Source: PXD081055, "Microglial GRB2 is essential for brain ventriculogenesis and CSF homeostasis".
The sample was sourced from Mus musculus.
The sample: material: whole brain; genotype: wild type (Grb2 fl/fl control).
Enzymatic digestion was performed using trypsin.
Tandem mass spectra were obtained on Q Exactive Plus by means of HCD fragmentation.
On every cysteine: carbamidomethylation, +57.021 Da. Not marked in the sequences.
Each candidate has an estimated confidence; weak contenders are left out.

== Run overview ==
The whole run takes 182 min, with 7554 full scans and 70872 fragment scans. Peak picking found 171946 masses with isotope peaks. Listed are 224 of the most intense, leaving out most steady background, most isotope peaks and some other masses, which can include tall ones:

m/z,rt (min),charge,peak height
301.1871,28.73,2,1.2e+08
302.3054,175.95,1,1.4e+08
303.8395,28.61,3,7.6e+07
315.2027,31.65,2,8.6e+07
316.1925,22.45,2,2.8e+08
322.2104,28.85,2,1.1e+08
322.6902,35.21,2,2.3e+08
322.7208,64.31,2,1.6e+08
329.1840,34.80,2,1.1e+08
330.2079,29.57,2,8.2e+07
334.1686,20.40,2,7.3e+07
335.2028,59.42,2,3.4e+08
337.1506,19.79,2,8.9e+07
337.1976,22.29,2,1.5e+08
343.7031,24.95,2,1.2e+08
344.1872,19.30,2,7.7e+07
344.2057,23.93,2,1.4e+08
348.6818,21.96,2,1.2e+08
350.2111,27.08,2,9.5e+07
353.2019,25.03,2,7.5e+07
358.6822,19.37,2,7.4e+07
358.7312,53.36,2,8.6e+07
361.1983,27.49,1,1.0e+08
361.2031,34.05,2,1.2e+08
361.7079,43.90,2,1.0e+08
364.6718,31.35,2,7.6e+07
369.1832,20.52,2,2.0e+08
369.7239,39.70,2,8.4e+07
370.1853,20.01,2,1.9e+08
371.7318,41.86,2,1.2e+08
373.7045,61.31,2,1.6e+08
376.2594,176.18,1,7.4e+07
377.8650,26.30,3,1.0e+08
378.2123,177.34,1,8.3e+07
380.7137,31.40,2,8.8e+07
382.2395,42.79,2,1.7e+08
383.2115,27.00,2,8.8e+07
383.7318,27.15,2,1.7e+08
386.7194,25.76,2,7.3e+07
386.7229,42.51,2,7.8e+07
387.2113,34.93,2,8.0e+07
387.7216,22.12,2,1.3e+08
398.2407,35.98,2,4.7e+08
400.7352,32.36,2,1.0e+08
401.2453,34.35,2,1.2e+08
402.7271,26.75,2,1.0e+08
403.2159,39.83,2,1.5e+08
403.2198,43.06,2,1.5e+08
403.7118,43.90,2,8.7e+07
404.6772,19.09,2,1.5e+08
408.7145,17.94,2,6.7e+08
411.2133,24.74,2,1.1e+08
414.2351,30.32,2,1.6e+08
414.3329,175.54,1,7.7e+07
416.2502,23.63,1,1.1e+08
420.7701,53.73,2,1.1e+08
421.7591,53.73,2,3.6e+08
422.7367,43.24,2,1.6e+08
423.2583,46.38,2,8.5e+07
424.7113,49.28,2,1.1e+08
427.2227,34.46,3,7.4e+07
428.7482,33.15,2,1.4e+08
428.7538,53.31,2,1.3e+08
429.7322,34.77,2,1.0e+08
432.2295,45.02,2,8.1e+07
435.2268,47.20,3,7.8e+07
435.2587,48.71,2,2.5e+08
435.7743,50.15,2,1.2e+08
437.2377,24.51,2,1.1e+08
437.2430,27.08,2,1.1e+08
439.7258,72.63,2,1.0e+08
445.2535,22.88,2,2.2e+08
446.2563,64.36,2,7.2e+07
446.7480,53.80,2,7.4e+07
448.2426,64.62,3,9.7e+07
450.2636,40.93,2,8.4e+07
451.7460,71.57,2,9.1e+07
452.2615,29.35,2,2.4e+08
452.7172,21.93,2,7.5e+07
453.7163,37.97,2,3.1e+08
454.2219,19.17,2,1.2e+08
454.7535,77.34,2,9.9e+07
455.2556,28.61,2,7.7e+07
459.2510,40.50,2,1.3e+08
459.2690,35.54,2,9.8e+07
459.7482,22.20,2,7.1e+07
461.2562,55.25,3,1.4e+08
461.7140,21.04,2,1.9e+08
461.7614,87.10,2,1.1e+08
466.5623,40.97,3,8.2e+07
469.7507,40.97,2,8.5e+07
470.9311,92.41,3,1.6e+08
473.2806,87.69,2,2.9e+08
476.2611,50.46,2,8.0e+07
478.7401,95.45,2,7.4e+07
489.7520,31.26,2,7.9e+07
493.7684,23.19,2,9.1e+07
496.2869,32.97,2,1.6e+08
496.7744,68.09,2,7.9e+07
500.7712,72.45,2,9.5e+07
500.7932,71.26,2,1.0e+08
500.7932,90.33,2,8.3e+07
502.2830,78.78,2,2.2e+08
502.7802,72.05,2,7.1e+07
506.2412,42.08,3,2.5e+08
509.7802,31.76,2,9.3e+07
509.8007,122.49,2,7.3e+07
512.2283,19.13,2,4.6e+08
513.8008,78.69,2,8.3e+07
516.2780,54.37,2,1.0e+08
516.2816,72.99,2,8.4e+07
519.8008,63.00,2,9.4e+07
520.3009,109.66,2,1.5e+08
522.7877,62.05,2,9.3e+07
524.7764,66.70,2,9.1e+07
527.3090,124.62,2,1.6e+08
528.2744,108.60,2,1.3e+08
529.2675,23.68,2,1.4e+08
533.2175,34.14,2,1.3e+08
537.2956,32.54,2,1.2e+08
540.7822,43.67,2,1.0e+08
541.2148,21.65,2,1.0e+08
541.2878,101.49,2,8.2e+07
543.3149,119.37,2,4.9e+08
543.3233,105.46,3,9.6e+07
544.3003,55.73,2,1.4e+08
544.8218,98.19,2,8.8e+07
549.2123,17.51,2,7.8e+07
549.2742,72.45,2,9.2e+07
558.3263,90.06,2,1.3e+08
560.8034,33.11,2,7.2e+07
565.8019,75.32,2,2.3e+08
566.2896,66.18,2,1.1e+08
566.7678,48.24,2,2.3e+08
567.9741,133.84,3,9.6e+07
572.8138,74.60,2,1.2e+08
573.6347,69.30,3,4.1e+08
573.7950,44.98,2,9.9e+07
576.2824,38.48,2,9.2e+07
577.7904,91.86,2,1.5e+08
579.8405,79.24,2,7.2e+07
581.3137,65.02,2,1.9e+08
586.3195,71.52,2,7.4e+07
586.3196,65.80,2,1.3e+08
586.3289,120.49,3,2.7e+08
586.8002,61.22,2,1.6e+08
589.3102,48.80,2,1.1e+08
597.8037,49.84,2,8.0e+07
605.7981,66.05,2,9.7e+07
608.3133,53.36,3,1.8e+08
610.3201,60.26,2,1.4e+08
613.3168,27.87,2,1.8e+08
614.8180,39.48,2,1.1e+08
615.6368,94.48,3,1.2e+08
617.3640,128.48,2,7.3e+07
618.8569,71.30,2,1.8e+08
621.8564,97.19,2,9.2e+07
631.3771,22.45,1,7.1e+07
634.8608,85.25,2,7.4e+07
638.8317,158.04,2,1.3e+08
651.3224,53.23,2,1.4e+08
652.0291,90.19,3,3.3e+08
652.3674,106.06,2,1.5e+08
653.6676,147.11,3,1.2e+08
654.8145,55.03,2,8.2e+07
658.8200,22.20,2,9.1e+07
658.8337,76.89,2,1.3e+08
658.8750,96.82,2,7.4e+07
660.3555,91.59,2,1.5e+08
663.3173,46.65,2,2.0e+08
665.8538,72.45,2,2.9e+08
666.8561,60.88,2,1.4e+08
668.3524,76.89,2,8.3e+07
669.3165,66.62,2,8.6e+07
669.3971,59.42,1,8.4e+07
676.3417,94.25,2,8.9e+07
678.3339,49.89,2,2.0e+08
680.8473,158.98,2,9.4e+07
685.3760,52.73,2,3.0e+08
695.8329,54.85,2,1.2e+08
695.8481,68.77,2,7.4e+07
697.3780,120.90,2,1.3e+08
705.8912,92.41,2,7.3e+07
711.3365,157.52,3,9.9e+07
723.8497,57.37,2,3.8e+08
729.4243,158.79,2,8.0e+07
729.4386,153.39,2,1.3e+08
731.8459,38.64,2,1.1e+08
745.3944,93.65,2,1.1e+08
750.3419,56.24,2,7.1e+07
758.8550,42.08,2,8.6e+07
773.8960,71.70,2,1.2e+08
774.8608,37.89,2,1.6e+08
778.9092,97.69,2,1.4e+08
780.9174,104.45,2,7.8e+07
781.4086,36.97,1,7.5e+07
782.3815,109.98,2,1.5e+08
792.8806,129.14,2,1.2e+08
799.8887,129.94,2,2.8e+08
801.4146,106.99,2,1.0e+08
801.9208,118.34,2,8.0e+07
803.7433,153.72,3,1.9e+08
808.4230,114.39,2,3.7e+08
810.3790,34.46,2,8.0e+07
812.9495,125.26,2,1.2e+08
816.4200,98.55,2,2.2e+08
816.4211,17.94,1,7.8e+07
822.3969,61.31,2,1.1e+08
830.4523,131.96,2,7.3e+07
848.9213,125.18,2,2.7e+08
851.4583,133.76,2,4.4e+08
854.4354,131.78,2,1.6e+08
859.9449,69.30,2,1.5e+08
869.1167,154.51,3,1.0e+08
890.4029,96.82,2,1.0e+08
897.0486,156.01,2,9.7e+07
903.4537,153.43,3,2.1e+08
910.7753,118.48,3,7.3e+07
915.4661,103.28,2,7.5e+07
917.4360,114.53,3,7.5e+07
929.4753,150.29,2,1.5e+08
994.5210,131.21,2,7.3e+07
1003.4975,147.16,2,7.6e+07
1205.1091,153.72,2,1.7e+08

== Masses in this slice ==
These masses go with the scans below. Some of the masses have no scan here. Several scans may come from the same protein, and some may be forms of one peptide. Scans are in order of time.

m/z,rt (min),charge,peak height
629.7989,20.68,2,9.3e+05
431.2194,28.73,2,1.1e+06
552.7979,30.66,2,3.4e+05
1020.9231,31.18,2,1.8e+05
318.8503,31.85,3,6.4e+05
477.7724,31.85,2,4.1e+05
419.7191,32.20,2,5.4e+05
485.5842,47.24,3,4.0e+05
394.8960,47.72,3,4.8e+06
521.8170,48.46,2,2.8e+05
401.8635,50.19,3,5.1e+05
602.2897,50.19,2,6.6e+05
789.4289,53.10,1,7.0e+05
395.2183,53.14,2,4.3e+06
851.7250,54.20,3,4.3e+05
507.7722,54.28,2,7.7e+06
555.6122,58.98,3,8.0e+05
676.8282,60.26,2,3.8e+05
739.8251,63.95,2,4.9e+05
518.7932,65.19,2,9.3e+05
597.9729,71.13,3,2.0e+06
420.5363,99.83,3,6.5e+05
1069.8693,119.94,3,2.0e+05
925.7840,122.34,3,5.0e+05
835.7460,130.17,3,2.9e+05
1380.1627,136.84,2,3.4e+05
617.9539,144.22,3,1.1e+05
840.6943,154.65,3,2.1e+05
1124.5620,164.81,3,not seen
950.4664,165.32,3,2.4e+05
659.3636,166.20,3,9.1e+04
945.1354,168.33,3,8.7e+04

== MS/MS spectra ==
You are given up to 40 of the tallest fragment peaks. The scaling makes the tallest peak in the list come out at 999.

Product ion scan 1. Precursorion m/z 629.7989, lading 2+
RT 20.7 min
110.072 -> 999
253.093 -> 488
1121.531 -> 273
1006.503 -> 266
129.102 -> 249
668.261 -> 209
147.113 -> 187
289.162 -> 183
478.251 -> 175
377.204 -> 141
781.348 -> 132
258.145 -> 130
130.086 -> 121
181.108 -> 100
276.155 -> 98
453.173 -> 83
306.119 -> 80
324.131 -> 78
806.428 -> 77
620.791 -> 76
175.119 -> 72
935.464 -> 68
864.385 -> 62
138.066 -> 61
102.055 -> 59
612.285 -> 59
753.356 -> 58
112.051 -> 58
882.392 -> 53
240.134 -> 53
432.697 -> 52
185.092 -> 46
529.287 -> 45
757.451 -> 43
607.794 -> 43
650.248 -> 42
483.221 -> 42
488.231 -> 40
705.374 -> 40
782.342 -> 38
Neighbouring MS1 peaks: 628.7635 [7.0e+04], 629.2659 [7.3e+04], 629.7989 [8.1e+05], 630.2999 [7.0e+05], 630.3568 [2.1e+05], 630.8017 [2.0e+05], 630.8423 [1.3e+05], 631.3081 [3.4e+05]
Fragment annotation: y1 at 147.113, y2 at 276.155, y3 at 377.204, y4 at 478.251, y6 at 705.374, y7 at 806.428, y8 at 935.464, y9 at 1006.503, y10 at 1121.531, b2 at 253.093, b3 at 324.131, b4 at 453.173, b6 at 668.261, b7 at 781.348, b8 at 882.392, y1-H2O at 129.102, y1-NH3 at 130.086, y2-H2O at 258.145, b3-H2O at 306.119, b6-H2O at 650.248, b8-H2O at 864.385, b8-H2O++ at 432.697, b9-H2O++ at 483.221, a7 at 753.356, prec-H2O++ at 620.791, imm E at 102.055, imm H at 110.072
Ranked matches:
  HDAETNITTEK (0.99)
Protein: Kinesin-like protein KIF1A (Kif1a, P33173)

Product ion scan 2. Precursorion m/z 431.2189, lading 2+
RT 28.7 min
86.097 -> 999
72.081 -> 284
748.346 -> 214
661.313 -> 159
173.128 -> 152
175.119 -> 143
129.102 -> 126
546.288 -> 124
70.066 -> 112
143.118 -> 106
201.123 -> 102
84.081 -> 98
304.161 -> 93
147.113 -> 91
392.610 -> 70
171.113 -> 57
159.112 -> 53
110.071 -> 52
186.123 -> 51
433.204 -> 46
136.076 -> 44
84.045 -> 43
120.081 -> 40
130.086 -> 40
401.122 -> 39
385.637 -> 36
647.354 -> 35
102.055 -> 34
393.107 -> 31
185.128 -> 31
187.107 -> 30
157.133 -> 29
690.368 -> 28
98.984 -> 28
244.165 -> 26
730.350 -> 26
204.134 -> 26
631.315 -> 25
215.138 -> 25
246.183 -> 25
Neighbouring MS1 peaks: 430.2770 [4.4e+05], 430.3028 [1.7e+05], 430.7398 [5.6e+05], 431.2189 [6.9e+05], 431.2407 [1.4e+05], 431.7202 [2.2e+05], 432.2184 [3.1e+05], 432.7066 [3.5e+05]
Fragment annotation: y1 at 175.119, y2 at 304.161, y3 at 433.204, y4 at 546.288, y5 at 661.313, y6 at 748.346, b2 at 201.123, a2 at 173.128, imm E-H2O at 84.045, imm L/I at 86.097, imm E at 102.055
Ranked matches:
  ISDLEER (0.40)
  LSDIEER (0.40)
  LSDLEER (0.20)
The sequence fits with Ile and with Leu.
Protein: Myosin-10 (Myh10, Q61879) (or a close relative)

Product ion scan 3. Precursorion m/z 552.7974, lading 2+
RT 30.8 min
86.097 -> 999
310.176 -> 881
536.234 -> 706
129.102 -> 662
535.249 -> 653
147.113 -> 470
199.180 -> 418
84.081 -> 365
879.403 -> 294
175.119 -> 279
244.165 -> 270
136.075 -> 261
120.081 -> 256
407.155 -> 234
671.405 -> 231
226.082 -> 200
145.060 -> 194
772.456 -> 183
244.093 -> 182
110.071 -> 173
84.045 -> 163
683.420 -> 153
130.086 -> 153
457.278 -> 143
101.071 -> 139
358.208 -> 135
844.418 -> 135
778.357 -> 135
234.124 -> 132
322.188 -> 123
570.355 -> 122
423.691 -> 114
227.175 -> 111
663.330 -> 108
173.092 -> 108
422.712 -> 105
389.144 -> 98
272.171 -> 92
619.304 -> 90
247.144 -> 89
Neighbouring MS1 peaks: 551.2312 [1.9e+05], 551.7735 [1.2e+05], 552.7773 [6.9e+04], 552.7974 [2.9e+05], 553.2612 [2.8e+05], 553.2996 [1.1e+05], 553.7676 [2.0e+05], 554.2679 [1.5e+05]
Fragment annotation: y1 at 147.113, y2 at 244.165, y3 at 358.208, y4 at 457.278, y5 at 570.355, y6 at 671.405, y7 at 772.456, b2 at 145.060, y1-H2O at 129.102, y1-NH3 at 130.086, imm K-NH3 at 84.081, imm L/I at 86.097
Ranked matches:
  SGSTTTIVNPK (0.99)
Protein: Kinesin-like protein KIF1A (Kif1a, P33173)

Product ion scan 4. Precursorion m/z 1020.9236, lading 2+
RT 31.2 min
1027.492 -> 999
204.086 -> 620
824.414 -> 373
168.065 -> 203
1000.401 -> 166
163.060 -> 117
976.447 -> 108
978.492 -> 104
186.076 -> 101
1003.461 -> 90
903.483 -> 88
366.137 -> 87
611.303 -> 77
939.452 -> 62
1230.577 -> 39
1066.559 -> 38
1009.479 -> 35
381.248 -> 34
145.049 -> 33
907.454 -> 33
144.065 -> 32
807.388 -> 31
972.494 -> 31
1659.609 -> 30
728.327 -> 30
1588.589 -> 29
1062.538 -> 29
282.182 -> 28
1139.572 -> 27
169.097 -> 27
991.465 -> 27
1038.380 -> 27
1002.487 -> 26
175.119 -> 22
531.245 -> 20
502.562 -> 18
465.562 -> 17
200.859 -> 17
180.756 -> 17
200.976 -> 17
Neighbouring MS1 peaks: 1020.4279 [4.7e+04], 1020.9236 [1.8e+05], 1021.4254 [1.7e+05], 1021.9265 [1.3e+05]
Fragment annotation: y10 at 1038.380, y16 at 1588.589, y17 at 1659.609, b2 at 169.097, b3 at 282.182, b4 at 381.248, b11 at 1002.487
Ranked matches:
  APLVASDSSSSGGSDSEDDEK picked at isotope +1 (0.60)
Protein: Serine/threonine-protein phosphatase 6 regulatory subunit 2 (Ppp6r2, Q8R3Q2), if the peptide is right

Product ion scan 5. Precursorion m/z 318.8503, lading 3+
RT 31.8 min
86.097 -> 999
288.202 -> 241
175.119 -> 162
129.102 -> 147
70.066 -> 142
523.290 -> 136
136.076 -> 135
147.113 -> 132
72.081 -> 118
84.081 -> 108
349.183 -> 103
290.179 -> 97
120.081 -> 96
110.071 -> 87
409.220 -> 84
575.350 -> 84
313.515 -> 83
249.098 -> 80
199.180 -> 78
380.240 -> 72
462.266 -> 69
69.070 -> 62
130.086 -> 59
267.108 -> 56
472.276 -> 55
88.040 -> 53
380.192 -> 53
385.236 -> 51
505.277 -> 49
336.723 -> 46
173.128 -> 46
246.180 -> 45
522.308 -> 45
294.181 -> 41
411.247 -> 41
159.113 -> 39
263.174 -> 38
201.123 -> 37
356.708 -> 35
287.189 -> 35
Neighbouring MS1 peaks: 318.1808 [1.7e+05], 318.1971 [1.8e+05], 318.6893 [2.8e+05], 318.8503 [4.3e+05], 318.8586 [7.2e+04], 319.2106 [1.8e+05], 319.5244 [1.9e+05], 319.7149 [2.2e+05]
Fragment annotation: y1 at 175.119, y3 at 349.183, y4 at 462.266, y5 at 575.350, y6++ at 356.708, b3 at 380.192, imm L/I at 86.097, imm H at 110.071
Ranked matches:
  IEHLISSR (0.99)
Protein: Rho GTPase-activating protein 35 (Arhgap35, Q91YM2)

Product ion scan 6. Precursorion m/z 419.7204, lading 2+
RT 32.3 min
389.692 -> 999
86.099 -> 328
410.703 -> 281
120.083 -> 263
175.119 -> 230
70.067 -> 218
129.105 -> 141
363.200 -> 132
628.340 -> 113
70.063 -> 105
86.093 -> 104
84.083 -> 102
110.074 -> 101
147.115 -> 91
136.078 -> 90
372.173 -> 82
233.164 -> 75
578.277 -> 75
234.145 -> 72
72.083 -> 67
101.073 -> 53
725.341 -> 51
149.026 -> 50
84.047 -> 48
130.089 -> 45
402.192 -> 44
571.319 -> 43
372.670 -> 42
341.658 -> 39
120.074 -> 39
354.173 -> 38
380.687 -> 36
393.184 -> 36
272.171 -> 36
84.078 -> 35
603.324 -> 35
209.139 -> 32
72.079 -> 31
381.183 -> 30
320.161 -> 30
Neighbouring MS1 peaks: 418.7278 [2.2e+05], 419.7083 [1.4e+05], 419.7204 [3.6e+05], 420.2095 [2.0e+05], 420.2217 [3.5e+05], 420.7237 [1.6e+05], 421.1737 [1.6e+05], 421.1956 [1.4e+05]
Fragment annotation: y1 at 147.115, y2 at 234.145, y5 at 578.277, y6 at 725.341, y1-NH3 at 130.089, y6-H2O++ at 354.173, a2 at 233.164, imm L/I at 86.099, imm F at 120.083
Ranked matches:
  LFDTQSK (0.95)
Protein: PRA1 family protein (Gm45208, A0A140LJ36)

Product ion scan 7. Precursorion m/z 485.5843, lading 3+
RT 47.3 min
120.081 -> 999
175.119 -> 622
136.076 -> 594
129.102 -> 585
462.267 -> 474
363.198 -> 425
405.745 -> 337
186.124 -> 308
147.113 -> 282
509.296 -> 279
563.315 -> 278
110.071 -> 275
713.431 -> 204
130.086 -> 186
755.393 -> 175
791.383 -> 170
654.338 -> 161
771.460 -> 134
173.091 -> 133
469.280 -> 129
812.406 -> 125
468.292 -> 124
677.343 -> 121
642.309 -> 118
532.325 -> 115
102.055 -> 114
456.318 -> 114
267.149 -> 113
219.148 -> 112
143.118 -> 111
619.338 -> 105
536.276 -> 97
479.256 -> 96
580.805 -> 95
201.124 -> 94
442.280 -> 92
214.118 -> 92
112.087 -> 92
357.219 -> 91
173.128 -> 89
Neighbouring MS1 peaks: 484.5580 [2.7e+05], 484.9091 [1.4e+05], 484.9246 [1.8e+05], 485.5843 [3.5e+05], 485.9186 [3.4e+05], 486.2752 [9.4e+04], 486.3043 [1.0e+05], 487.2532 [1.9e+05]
Fragment annotation: y1 at 175.119, y3 at 363.198, y4 at 462.267, y5 at 563.315, y10++ at 580.805, y11++ at 654.338, b5 at 677.343, b6 at 791.383, a2 at 267.149, int. PENTTV at 642.309, imm E at 102.055, imm R-NH3 at 112.087, imm F at 120.081
Ranked matches:
  FFRPENTTVSTR (0.99)
Protein: Trafficking protein particle complex 8 (Trappc8, A0A286YCX6)

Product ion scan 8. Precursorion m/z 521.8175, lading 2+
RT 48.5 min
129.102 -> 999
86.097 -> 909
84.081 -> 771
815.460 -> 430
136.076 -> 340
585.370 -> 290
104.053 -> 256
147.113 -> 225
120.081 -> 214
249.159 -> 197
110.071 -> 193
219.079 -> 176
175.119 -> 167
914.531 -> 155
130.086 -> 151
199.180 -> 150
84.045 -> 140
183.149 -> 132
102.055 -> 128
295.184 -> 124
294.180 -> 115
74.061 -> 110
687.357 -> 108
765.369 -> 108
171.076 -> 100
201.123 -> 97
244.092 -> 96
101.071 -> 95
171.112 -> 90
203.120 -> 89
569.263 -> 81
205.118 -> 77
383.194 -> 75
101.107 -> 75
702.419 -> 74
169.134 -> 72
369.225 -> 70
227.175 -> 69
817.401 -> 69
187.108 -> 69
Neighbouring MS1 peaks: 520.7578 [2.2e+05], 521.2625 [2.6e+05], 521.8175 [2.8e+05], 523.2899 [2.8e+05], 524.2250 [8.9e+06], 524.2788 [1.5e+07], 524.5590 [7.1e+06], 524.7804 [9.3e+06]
Fragment annotation: y1 at 175.119, y5 at 585.370, y7 at 815.460, y8 at 914.531, a1 at 101.107, imm T at 74.061, imm E-H2O at 84.045, imm K-NH3 at 84.081, imm L/I at 86.097, imm E at 102.055
Ranked matches:
  KVTEPSILR (0.85)
Protein: Kinesin-like protein KIF1A (Kif1a, P33173)

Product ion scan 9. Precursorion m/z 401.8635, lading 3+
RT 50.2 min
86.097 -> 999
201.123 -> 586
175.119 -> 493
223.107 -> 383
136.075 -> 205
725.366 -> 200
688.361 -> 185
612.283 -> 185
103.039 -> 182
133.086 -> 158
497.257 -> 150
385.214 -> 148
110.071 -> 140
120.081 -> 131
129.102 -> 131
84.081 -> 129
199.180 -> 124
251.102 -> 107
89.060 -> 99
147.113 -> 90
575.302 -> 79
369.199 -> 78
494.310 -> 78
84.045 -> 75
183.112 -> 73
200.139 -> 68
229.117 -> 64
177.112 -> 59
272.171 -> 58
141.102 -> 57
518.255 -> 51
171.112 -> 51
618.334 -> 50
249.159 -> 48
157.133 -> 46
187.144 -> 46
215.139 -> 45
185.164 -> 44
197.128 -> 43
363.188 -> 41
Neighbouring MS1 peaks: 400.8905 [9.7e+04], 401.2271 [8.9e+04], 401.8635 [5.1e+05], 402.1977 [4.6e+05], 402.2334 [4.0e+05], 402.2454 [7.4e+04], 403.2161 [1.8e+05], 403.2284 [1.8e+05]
Fragment annotation: y1 at 175.119, y3 at 369.199, y4 at 497.257, y5 at 612.283, y6 at 725.366, y6++ at 363.188, b2 at 229.117, a2 at 201.123, int. SY-CO at 223.107, int. SY at 251.102, imm Q-NH3 at 84.045, imm L/I at 86.097, imm H at 110.071, imm Y at 136.075
Ranked matches:
  DLSYLDQGHR (0.99)
Protein: Rho GTPase-activating protein 35 (Arhgap35, Q91YM2)

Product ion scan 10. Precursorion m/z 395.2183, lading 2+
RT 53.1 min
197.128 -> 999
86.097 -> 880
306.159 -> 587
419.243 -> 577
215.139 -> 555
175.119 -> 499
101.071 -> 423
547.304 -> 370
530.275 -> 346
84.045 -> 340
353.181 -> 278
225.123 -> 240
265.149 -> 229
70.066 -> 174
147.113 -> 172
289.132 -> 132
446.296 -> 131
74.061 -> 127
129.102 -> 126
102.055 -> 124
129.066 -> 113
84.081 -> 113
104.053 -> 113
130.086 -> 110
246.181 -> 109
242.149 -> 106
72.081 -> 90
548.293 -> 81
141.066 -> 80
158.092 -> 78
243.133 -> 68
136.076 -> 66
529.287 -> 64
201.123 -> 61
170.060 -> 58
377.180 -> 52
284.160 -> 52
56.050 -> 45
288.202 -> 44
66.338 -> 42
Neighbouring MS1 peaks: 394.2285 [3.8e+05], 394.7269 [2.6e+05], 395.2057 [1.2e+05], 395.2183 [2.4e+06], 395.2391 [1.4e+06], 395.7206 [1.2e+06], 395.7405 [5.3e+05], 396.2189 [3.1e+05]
Fragment annotation: y1 at 175.119, y2 at 288.202, y3 at 419.243, y5 at 547.304, b2 at 243.133, y1-NH3 at 158.092, y5-NH3 at 530.275, b2-H2O at 225.123, b4-H2O at 353.181, a1 at 102.055, a2 at 215.139, int. GA-CO at 101.071, int. GA at 129.066, int. LGA at 242.149, imm E-H2O at 84.045, imm L/I at 86.097, imm M at 104.053
Ranked matches:
  ELGAMLR (0.95)
Protein: Atypical kinase COQ8B, mitochondrial (Coq8b, Q566J8)

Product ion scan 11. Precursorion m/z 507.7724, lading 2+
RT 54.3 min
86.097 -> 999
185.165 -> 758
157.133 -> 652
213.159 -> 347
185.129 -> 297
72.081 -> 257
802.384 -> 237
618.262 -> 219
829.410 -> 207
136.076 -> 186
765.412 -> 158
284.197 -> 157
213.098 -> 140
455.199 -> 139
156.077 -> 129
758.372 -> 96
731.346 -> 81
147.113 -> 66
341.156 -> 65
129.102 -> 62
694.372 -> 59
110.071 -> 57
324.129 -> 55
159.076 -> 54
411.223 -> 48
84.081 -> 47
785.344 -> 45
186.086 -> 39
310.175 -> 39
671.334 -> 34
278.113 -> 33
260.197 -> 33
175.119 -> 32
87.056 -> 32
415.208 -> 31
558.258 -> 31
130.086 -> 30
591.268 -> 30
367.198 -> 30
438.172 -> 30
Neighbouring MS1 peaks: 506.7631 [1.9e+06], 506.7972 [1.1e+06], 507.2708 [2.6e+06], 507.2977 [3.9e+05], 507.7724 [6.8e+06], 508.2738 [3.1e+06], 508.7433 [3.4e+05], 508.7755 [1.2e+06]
Fragment annotation: y1 at 156.077, y2 at 213.098, y3 at 341.156, y4 at 455.199, y5 at 618.262, y6 at 731.346, y7 at 802.384, b2 at 213.159, b3 at 284.197, y3-NH3 at 324.129, y4-NH3 at 438.172, a2 at 185.165, int. AL-CO at 157.133, int. AL at 185.129, int. QG at 186.086, int. YN at 278.113, imm V at 72.081, imm L/I at 86.097, imm N at 87.056, imm H at 110.071, imm Y at 136.076
Ranked matches:
  LVALYNQGH (0.99)
Protein: Synaptic vesicle membrane protein VAT-1 homolog (Vat1, Q62465)

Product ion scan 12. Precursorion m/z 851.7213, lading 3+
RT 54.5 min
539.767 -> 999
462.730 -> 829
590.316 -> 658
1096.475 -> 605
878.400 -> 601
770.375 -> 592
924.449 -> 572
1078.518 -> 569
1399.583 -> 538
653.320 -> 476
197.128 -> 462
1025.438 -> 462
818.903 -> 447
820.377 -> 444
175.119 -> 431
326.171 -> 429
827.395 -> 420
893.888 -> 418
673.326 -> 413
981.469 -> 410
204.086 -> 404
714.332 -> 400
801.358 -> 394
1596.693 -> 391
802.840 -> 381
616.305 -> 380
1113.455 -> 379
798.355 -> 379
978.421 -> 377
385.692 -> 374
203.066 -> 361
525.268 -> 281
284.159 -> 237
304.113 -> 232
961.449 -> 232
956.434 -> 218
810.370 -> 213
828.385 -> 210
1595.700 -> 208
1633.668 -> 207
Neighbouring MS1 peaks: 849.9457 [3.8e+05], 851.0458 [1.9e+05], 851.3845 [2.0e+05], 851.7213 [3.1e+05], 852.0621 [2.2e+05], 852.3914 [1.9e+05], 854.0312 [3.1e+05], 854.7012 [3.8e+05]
Fragment annotation: y6 at 590.316, y8 at 878.400, y9 at 1025.438, y10 at 1096.475, y13 at 1399.583, y15 at 1595.700, y15++ at 798.355, b2 at 203.066, b3 at 304.113, b9 at 956.434, b8-H2O at 810.370, int. PVS at 284.159, int. PVE at 326.171, int. PVEAQ at 525.268, int. PVEAQQ at 653.320, y15 isotope at 1596.693
Ranked matches:
  SDTPVEAQQPVSSEAM(+15.99)CQGSGLEK picked at isotope +2 (0.90)
Protein: WD repeat-containing protein 47 (Wdr47, Q8CGF6)

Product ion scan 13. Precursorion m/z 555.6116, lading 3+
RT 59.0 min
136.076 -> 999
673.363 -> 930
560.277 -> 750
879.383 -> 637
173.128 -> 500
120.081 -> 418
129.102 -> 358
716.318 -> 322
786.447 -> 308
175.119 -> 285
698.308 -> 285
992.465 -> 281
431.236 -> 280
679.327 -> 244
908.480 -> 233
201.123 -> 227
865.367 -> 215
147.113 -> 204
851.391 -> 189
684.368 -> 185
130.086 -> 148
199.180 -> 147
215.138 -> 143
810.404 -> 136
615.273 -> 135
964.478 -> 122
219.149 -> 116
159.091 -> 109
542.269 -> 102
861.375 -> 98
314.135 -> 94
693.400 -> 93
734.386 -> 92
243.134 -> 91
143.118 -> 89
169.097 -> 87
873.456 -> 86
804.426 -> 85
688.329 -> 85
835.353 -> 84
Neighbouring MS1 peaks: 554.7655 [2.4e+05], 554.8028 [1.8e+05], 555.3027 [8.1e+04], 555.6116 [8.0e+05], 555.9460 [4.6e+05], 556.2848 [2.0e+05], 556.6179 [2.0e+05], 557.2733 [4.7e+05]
Fragment annotation: y1 at 175.119, y3 at 431.236, y4 at 560.277, y5 at 673.363, y6 at 786.447, b5 at 615.273, b6 at 716.318, b7 at 879.383, b8 at 992.465, y4-H2O at 542.269, b6-H2O at 698.308, b7-H2O at 861.375, a6 at 688.329, a7 at 851.391, a8 at 964.478, int. LE-CO at 215.138, int. LE at 243.134, imm Y at 136.076
Ranked matches:
  EREEATYLLEQQR (0.99)
Protein: Kinesin-like protein KIF1A (Kif1a, P33173)

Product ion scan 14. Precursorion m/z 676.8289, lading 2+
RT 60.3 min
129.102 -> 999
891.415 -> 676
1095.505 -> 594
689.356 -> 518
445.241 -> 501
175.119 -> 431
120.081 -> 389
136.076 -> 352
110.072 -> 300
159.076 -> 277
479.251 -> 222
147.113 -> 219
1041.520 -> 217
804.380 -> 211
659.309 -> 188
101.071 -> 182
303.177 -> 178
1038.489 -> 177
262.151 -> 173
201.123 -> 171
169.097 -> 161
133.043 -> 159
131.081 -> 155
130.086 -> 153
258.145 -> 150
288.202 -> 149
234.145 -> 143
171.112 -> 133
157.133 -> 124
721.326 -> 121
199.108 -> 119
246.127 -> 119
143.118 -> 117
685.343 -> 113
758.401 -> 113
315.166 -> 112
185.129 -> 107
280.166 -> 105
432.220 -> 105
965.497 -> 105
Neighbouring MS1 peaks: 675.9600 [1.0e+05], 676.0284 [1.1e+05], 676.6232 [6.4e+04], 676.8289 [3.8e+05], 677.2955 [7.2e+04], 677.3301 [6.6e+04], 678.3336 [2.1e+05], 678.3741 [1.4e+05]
Fragment annotation: y1 at 175.119, y2 at 303.177, y3 at 432.220, y6 at 689.356, y7 at 804.380, y8 at 891.415, y9 at 1038.489, y10 at 1095.505, b2 at 159.076, b3 at 258.145, b4 at 315.166, a2 at 131.081, int. AV-CO at 143.118, int. AV at 171.112, int. SL at 201.123, imm Q at 101.071, imm F at 120.081
Ranked matches:
  SAVGFSN(+0.98)GSLEQR (0.99)
Protein: G-protein coupled receptor family C group 5 member B (Gprc5b, Q923Z0)

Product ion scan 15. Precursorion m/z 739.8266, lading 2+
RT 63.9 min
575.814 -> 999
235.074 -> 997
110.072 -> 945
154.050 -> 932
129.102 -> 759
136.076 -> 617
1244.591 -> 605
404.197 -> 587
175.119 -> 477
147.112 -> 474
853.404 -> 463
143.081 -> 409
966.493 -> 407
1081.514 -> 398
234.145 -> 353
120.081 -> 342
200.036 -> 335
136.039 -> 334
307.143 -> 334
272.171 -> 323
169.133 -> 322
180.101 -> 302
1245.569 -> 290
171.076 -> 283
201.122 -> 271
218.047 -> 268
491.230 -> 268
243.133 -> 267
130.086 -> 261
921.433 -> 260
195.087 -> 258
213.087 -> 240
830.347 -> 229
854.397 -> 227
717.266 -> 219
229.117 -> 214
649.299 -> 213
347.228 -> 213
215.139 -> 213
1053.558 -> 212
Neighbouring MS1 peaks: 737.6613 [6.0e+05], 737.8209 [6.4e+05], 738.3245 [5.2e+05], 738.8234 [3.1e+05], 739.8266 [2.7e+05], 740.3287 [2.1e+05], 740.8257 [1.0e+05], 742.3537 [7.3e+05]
Fragment annotation: y1 at 147.112, y2 at 307.143, y3 at 404.197, y4 at 491.230, y6 at 649.299, b2 at 195.087, b6 at 717.266, b7 at 830.347, y1-H2O at 129.102, y1-NH3 at 130.086, imm H at 110.072, imm F at 120.081
Ranked matches:
  HGMDEFISASPCK (0.99)
Protein: Calcium-dependent secretion activator 2 (Cadps2, Q8BYR5)

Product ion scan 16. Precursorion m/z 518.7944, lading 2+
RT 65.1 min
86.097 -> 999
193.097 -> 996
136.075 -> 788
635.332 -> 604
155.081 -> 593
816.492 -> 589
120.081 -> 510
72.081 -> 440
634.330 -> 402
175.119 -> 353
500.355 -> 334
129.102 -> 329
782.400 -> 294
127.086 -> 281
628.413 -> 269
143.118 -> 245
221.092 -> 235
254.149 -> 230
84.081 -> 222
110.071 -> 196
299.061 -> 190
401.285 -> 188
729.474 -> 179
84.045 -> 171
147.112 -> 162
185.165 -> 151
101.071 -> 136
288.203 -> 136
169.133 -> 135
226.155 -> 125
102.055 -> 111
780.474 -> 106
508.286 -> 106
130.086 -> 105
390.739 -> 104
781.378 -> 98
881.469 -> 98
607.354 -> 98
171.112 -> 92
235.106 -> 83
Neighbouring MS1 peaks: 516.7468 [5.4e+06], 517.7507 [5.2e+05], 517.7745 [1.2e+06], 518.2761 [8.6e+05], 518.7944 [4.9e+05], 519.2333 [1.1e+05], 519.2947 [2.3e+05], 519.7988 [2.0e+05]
Fragment annotation: y1 at 175.119, y2 at 288.203, y3 at 401.285, y4 at 500.355, y5 at 628.413, y7 at 816.492, b2 at 221.092, a2 at 193.097, imm V at 72.081, imm Q-NH3 at 84.045, imm L/I at 86.097, imm Q at 101.071, imm Y at 136.075
Ranked matches:
  GYSTQVLLR (0.99)
Protein: Ectonucleoside triphosphate diphosphohydrolase 2 (Entpd2, O55026)

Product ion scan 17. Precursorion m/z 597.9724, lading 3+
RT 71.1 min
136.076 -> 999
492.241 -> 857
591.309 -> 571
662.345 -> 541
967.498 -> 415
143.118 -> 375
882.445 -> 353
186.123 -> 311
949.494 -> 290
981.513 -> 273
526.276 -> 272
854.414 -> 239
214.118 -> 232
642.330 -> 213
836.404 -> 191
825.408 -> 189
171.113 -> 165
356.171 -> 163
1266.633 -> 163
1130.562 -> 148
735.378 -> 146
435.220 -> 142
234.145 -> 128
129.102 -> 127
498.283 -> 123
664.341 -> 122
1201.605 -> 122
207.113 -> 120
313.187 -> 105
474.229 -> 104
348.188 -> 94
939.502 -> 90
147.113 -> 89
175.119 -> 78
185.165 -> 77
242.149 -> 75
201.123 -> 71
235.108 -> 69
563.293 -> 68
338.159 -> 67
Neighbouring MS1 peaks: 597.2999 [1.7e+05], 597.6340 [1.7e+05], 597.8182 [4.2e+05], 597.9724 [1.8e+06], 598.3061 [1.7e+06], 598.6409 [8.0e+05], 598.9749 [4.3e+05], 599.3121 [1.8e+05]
Fragment annotation: y1 at 147.113, y2 at 234.145, y3 at 348.188, y4 at 435.220, y5 at 492.241, y6 at 591.309, y7 at 662.345, y8 at 825.408, y13 at 1266.633, b2 at 171.113, b3 at 242.149, b5 at 526.276, b9 at 854.414, b10 at 967.498, b11 at 1130.562, b12 at 1201.605, y1-H2O at 129.102, y5-H2O at 474.229, b9-H2O at 836.404, b10-H2O at 949.494, a2 at 143.118, a5 at 498.283, a10 at 939.502, int. SL at 201.123, int. YA-CO at 207.113, int. YA at 235.108, int. AFH at 356.171, imm Y at 136.076
Ranked matches:
  AVAFHPSGSLYAVGSNSK (0.99)
Protein: WD repeat-containing protein 47 (Wdr47, Q8CGF6)
Likely also present: NVVFATGAYPR, charge 2, m/z 597.82; its peaks: y1 at 175.119, b2 at 214.118, b3 at 313.187, y5 at 563.293, y6 at 664.341, y7 at 735.378, y8 at 882.445, y9 at 981.513

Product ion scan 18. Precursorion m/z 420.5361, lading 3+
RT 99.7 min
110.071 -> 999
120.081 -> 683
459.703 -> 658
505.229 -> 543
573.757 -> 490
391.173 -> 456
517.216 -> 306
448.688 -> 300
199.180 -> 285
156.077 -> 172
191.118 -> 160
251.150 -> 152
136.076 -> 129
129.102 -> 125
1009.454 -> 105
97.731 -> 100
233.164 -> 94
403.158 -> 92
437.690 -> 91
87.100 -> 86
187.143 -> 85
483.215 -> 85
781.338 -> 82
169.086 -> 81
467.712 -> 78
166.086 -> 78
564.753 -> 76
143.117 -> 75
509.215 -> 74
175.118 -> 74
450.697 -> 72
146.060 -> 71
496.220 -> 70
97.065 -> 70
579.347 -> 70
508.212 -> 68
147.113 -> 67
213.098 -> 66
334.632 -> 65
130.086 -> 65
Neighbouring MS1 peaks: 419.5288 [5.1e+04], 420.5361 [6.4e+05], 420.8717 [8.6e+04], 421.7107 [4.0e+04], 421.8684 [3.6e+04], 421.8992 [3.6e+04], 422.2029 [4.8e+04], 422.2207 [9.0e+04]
Fragment annotation: none made
Ranked matches: unknown

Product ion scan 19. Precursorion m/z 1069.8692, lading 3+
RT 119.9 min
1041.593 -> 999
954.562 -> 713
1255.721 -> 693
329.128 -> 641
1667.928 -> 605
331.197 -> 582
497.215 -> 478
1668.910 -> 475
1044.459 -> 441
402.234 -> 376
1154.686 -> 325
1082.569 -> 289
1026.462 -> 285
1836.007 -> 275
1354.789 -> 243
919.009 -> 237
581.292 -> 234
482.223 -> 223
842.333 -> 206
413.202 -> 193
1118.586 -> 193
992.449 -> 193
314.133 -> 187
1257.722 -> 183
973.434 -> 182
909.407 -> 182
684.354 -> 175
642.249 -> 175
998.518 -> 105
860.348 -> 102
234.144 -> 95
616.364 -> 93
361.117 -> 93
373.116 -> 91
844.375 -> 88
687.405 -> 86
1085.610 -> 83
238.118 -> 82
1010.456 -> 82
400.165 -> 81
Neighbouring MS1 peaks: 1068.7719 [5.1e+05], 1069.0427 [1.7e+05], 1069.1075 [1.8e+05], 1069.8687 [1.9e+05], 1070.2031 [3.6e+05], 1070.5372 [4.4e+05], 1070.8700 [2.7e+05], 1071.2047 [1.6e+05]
Fragment annotation: y2 at 234.144, y3 at 331.197, y4 at 402.234, y6 at 616.364, y7 at 687.405, y10 at 954.562, y11 at 1041.593, y12 at 1154.686, y13 at 1255.721, y14 at 1354.789, y17 at 1667.928, y19 at 1836.007, y20++ at 998.518, y22++ at 1082.569, b3 at 361.117, b8 at 860.348, b9 at 973.434, b10 at 1044.459, b8-H2O at 842.333, b10-H2O at 1026.462, int. PSE at 314.133, int. PAC at 329.128, int. CPD at 373.116, int. APAC at 400.165, int. PSEV at 413.202, int. PAPSE at 482.223, int. PACPA at 497.215, int. PAPSEV at 581.292
Ranked matches:
  AECPDSTVLAPACPAPSEVTISPAVATIAPSK (0.99)
Protein: Serine/threonine-protein phosphatase 6 regulatory subunit 2 (Ppp6r2, Q8R3Q2)

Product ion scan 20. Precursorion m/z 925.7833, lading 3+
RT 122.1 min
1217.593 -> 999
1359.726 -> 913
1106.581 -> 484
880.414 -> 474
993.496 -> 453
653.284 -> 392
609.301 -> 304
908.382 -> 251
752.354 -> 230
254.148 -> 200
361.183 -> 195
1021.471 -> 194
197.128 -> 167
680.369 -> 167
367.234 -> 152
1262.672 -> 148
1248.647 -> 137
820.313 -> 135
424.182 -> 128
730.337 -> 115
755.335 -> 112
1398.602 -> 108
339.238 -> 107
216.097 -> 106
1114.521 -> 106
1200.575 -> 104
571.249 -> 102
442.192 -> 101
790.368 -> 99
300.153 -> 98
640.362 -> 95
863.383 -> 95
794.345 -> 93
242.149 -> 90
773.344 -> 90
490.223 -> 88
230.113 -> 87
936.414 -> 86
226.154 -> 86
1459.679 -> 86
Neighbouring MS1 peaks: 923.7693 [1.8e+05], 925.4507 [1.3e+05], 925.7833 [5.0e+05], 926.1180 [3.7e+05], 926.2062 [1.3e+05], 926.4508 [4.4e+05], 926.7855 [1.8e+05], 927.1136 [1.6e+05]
Fragment annotation: y7 at 794.345, y8 at 908.382, y9 at 1021.471, y11 at 1217.593, y11++ at 609.301, b3 at 300.153, b6 at 640.362, b14 at 1459.679, y11-NH3 at 1200.575, b7-NH3 at 680.369
Ranked matches:
  LGELNIGM(+15.99)DSLGNEVPVLNQQCSGSK (0.90)
Protein: WD repeat-containing protein 47 (Wdr47, Q8CGF6)

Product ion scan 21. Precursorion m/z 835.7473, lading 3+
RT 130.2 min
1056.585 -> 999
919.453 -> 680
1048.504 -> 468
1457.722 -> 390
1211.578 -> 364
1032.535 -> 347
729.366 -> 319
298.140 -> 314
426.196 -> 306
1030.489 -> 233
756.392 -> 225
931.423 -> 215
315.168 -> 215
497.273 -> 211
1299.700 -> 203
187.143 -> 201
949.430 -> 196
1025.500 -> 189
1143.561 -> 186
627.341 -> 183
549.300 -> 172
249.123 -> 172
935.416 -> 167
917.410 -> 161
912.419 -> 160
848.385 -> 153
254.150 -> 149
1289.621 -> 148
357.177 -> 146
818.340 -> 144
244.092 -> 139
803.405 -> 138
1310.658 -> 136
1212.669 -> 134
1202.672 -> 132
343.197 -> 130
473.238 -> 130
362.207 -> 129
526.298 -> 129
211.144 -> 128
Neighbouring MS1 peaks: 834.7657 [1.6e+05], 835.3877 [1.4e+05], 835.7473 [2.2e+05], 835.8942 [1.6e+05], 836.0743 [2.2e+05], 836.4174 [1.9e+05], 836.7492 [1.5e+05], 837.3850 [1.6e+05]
Fragment annotation: y4 at 526.298, y5 at 627.341, y6 at 756.392, y7 at 919.453, y8 at 1032.535, y10 at 1289.621, y12 at 1457.722, y12++ at 729.366, b2 at 211.144, b4 at 473.238, b7 at 848.385, b8 at 949.430, b9 at 1048.504, y9-NH3 at 1143.561, b8-H2O at 931.423, b9-H2O at 1030.489, int. PAE at 298.140, int. PAEQ at 426.196
Ranked matches:
  IPFDLM(+15.99)DTVPAEQLYETHLEK (0.98)
Protein: Rho GTPase-activating protein 35 (Arhgap35, Q91YM2)

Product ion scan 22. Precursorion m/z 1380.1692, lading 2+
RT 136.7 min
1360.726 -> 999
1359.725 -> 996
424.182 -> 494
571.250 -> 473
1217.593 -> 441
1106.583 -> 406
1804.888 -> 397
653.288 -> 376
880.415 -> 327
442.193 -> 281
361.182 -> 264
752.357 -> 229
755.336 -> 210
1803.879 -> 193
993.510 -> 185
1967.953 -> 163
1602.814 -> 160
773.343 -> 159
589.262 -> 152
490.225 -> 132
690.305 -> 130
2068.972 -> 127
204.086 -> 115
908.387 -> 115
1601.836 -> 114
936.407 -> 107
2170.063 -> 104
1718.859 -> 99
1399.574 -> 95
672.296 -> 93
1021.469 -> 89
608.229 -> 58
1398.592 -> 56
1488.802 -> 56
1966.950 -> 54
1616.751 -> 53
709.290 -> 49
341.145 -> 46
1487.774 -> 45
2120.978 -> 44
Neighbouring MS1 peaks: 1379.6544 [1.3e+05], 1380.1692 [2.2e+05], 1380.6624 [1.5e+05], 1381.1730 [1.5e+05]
Compared with scan 20, this peptide measures about 16.00 Da lighter. Recurring here: scan 20's y8, y9 and y11.
Fragment annotation: y8 at 908.387, y9 at 1021.469, y11 at 1217.593, y15 at 1616.751
Ranked matches:
  LGELNIGMDSLGNEVPVLNQQCSGSK (0.60)
Protein: WD repeat-containing protein 47 (Wdr47, Q8CGF6), if the peptide is right

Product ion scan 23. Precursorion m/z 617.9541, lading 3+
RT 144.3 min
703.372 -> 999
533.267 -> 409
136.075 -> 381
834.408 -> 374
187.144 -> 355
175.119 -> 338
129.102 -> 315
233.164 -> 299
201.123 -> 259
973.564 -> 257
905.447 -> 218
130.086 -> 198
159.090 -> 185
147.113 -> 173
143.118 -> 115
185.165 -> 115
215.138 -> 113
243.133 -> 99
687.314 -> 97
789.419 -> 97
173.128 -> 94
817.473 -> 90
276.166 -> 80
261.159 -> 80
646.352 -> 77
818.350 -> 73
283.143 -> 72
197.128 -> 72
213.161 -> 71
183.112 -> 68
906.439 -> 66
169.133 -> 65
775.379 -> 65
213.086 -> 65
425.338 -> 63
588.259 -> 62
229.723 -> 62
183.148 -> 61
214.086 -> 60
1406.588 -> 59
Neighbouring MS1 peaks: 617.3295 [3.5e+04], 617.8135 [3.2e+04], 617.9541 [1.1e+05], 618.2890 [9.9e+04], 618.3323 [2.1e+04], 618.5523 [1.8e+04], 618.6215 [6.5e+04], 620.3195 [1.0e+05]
Fragment annotation: y1 at 175.119, y2 at 276.166, y4 at 533.267, y5 at 646.352, y6 at 703.372, y7 at 834.408, y8 at 905.447, b2 at 215.138, b5 at 588.259, b6 at 687.314, b7 at 818.350, b2-H2O at 197.128, a2 at 187.144, int. LE at 243.133
Ranked matches:
  TLEEDVMEAMGIQETR (0.99)
Protein: Large ribosomal subunit protein uL24m (Mrpl24, Q9CQ06)

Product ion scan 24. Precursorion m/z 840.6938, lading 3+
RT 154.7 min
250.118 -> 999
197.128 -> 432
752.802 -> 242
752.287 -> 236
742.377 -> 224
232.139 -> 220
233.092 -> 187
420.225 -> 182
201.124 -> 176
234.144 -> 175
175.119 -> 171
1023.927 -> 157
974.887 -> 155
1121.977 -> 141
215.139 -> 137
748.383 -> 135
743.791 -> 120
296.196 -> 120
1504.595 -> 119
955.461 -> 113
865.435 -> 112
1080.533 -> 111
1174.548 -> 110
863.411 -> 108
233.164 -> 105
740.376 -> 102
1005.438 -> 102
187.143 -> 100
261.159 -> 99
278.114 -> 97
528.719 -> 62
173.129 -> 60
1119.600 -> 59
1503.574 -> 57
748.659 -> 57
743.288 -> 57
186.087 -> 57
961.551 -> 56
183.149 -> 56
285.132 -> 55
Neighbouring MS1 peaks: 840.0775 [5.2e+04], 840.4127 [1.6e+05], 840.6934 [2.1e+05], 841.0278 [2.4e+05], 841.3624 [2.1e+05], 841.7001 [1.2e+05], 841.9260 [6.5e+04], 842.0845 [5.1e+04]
Fragment annotation: y2 at 234.144, y3 at 420.225, y6 at 748.383, y7 at 863.411, y12 at 1503.574, y12++ at 752.287, y17++ at 1023.927, y19++ at 1121.977, b2 at 278.114, y12-H2O++ at 743.288, y12-NH3++ at 743.791, a2 at 250.118, int. SI-CO at 173.129, int. PV at 197.128, int. SI at 201.124, int. PVV at 296.196
Ranked matches:
  NYPVVSIEDPFDQDDWAAWSK plus a calcium ion in place of two protons (+37.947 Da), site not determined (0.40)
Protein: Gamma-enolase (Eno2, P17183), if the peptide is right

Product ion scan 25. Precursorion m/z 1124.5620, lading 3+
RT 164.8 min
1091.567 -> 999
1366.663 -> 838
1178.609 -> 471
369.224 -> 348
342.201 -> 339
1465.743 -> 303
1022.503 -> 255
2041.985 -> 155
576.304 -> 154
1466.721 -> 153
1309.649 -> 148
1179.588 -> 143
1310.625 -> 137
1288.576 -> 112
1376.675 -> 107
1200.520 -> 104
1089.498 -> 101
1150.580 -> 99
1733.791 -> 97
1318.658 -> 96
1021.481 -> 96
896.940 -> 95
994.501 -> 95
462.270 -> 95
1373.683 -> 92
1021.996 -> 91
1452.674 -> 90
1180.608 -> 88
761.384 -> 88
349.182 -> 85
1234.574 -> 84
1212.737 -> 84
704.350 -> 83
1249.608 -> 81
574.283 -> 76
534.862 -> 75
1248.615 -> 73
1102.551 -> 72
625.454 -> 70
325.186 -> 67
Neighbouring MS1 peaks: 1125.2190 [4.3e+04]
Fragment annotation: y3 at 349.182, y4 at 462.270, y10 at 994.501, y11 at 1091.567, y12 at 1178.609, y13 at 1309.649, y14 at 1366.663, y15 at 1465.743, b3 at 342.201, b5 at 576.304, b6 at 704.350, b7 at 761.384
Ranked matches:
  DLLYAQGLGDITDMTNALVGMSPSSSLSALSSR picked at isotope +1 (0.85)
Protein: Kinesin-like protein KIF1A (Kif1a, P33173)

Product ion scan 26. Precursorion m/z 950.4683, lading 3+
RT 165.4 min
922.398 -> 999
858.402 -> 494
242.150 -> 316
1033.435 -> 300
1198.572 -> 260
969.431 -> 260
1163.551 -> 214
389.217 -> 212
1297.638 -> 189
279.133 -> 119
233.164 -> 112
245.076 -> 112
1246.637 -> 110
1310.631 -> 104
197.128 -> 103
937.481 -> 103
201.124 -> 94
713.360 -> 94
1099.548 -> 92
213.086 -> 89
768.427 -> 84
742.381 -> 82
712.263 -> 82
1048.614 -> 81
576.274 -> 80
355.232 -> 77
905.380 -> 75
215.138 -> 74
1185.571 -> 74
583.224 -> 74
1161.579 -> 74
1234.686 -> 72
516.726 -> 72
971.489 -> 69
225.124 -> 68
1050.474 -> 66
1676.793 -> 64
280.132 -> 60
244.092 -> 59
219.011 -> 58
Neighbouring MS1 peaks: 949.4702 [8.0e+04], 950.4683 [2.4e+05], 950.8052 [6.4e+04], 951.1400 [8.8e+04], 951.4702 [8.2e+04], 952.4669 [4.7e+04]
Fragment annotation: y4 at 583.224, y5 at 712.263, y7 at 922.398, y8 at 1050.474, y9 at 1163.551, y10 at 1310.631, b2 at 242.150, b3 at 355.232, b7 at 768.427, b10 at 1198.572, b11 at 1297.638, y7-CH4SO at 858.402, y7-NH3 at 905.380, y8-NH3 at 1033.435, y8-H2O++ at 516.726, y9-CH4SO at 1099.548, b2-NH3 at 225.124, b8-NH3 at 937.481, int. DE at 245.076, int. LQF at 389.217
Ranked matches:
  QLILDGQWDEVLQFIQPLECM(+15.99)EK picked at isotope +1 (0.98)
Protein: WD repeat-containing protein 47 (Wdr47, Q8CGF6)

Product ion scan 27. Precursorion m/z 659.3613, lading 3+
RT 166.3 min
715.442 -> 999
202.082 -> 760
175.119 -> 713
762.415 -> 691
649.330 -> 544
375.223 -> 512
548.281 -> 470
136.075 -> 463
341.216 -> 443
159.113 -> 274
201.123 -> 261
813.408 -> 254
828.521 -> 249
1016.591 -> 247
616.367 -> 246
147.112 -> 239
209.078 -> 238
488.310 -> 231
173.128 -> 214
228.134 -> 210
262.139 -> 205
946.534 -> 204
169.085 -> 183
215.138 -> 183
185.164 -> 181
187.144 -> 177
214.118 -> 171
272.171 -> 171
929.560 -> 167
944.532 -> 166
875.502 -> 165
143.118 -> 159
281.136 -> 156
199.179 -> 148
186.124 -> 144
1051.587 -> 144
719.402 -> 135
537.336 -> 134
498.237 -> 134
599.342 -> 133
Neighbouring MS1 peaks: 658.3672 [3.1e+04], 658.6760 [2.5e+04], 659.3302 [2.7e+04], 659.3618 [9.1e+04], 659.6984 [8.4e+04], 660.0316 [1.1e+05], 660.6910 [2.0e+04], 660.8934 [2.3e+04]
Fragment annotation: y1 at 147.112, y2 at 262.139, y3 at 375.223, y4 at 488.310, y5 at 616.367, y6 at 715.442, y7 at 828.521, y8 at 929.560, y9 at 1016.591, b2 at 202.082, b8 at 813.408, y5-NH3 at 599.342, int. LVQ at 341.216
Ranked matches:
  SNVNVDLAFSTLVQLIDK (0.99)
Protein: Rho GTPase-activating protein 35 (Arhgap35, Q91YM2)

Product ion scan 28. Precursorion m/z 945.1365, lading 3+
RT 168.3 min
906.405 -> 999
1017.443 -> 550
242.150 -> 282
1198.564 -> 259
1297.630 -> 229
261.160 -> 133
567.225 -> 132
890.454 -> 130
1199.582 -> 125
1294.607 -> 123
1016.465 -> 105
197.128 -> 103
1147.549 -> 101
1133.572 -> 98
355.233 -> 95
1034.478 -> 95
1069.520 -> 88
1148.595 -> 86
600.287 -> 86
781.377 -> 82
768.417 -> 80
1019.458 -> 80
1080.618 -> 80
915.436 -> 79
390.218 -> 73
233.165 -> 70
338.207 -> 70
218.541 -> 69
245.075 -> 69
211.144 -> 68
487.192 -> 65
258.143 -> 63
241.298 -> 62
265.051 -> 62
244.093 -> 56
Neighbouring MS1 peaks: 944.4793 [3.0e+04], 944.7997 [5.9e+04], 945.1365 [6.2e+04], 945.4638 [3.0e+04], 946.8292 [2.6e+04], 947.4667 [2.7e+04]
Fragment annotation: y4 at 567.225, y7 at 906.405, y8 at 1034.478, y9 at 1147.549, y10 at 1294.607, b2 at 242.150, b3 at 355.233, b7 at 768.417, b9 at 1069.520, b10 at 1198.564, b11 at 1297.630, y2-H2O at 258.143, y8-H2O at 1016.465, y8-NH3 at 1017.443, b3-NH3 at 338.207, int. PL at 211.144, int. FI-CO at 233.165, int. DE at 245.075, int. FI at 261.160, int. DGQW at 487.192
Ranked matches:
  QLILDGQWDEVLQFIQPLECMEK picked at isotope +1 (0.98)
Protein: WD repeat-containing protein 47 (Wdr47, Q8CGF6)

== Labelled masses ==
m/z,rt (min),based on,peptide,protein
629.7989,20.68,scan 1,HDAETNITTEK,Kif1a
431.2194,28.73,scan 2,ISDLEER (I or L uncertain),Myh10 (or a close relative)
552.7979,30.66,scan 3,SGSTTTIVNPK,Kif1a
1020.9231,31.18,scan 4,APLVASDSSSSGGSDSEDDEK picked at isotope +1 (uncertain),"Ppp6r2, if the peptide is right"
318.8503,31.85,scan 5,IEHLISSR,Arhgap35
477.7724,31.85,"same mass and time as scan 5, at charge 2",IEHLISSR,Arhgap35
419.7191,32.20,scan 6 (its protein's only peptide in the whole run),LFDTQSK,PRA1 family protein (A0A140LJ36) (rests on one peptide)
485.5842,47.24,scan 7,FFRPENTTVSTR,Trappc8
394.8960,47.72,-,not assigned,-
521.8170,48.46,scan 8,KVTEPSILR,Kif1a
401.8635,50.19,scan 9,DLSYLDQGHR,Arhgap35
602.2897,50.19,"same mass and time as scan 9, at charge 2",DLSYLDQGHR,Arhgap35
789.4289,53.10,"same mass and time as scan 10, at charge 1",ELGAMLR,Coq8b
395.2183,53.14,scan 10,ELGAMLR,Coq8b
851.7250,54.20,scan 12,SDTPVEAQQPVSSEAM(+15.99)CQGSGLEK picked at isotope +2,Wdr47
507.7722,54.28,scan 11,LVALYNQGH,Vat1
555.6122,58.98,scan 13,EREEATYLLEQQR,Kif1a
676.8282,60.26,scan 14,SAVGFSN(+0.98)GSLEQR,Gprc5b
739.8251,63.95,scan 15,HGMDEFISASPCK,Cadps2
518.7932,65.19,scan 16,GYSTQVLLR,Entpd2
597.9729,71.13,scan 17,AVAFHPSGSLYAVGSNSK,Wdr47
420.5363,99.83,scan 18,not assigned,-
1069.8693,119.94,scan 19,AECPDSTVLAPACPAPSEVTISPAVATIAPSK,Ppp6r2
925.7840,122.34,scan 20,LGELNIGM(+15.99)DSLGNEVPVLNQQCSGSK,Wdr47
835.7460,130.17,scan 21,IPFDLM(+15.99)DTVPAEQLYETHLEK,Arhgap35
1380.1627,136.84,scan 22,LGELNIGMDSLGNEVPVLNQQCSGSK (uncertain),"Wdr47, if the peptide is right"
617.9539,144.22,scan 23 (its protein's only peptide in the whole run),TLEEDVMEAMGIQETR,Mrpl24 (rests on one peptide)
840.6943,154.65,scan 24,"NYPVVSIEDPFDQDDWAAWSK and a calcium ion in place of two protons (+37.947 Da), position not fixed by the fragments (only a guess)","Eno2, if the peptide is right"
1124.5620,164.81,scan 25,DLLYAQGLGDITDMTNALVGMSPSSSLSALSSR picked at isotope +1,Kif1a
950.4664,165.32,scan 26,QLILDGQWDEVLQFIQPLECM(+15.99)EK picked at isotope +1,Wdr47
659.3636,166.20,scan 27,SNVNVDLAFSTLVQLIDK,Arhgap35
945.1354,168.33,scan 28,QLILDGQWDEVLQFIQPLECMEK picked at isotope +1,Wdr47

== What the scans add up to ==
- Scans 1, 3, 8, 13 and 25: 5 peptides of Kinesin-like protein KIF1A (Kif1a, P33173). These scans cover residues 31-41, 230-240, 381-413, 571-579 and 652-664 of its 1695 residues.
- Scans 5, 9, 21 and 27: 4 peptides of Rho GTPase-activating protein 35 (Arhgap35, Q91YM2). These scans cover residues 232-249, 402-422, 570-577 and 1055-1064 of its 1499 residues.
- Scans 12, 17, 20, 26 and 28: 4 peptides of WD repeat-containing protein 47 (Wdr47, Q8CGF6). These scans cover residues 54-76, 378-401, 484-509 and 612-629 of its 920 residues. Scan 22 may belong here too.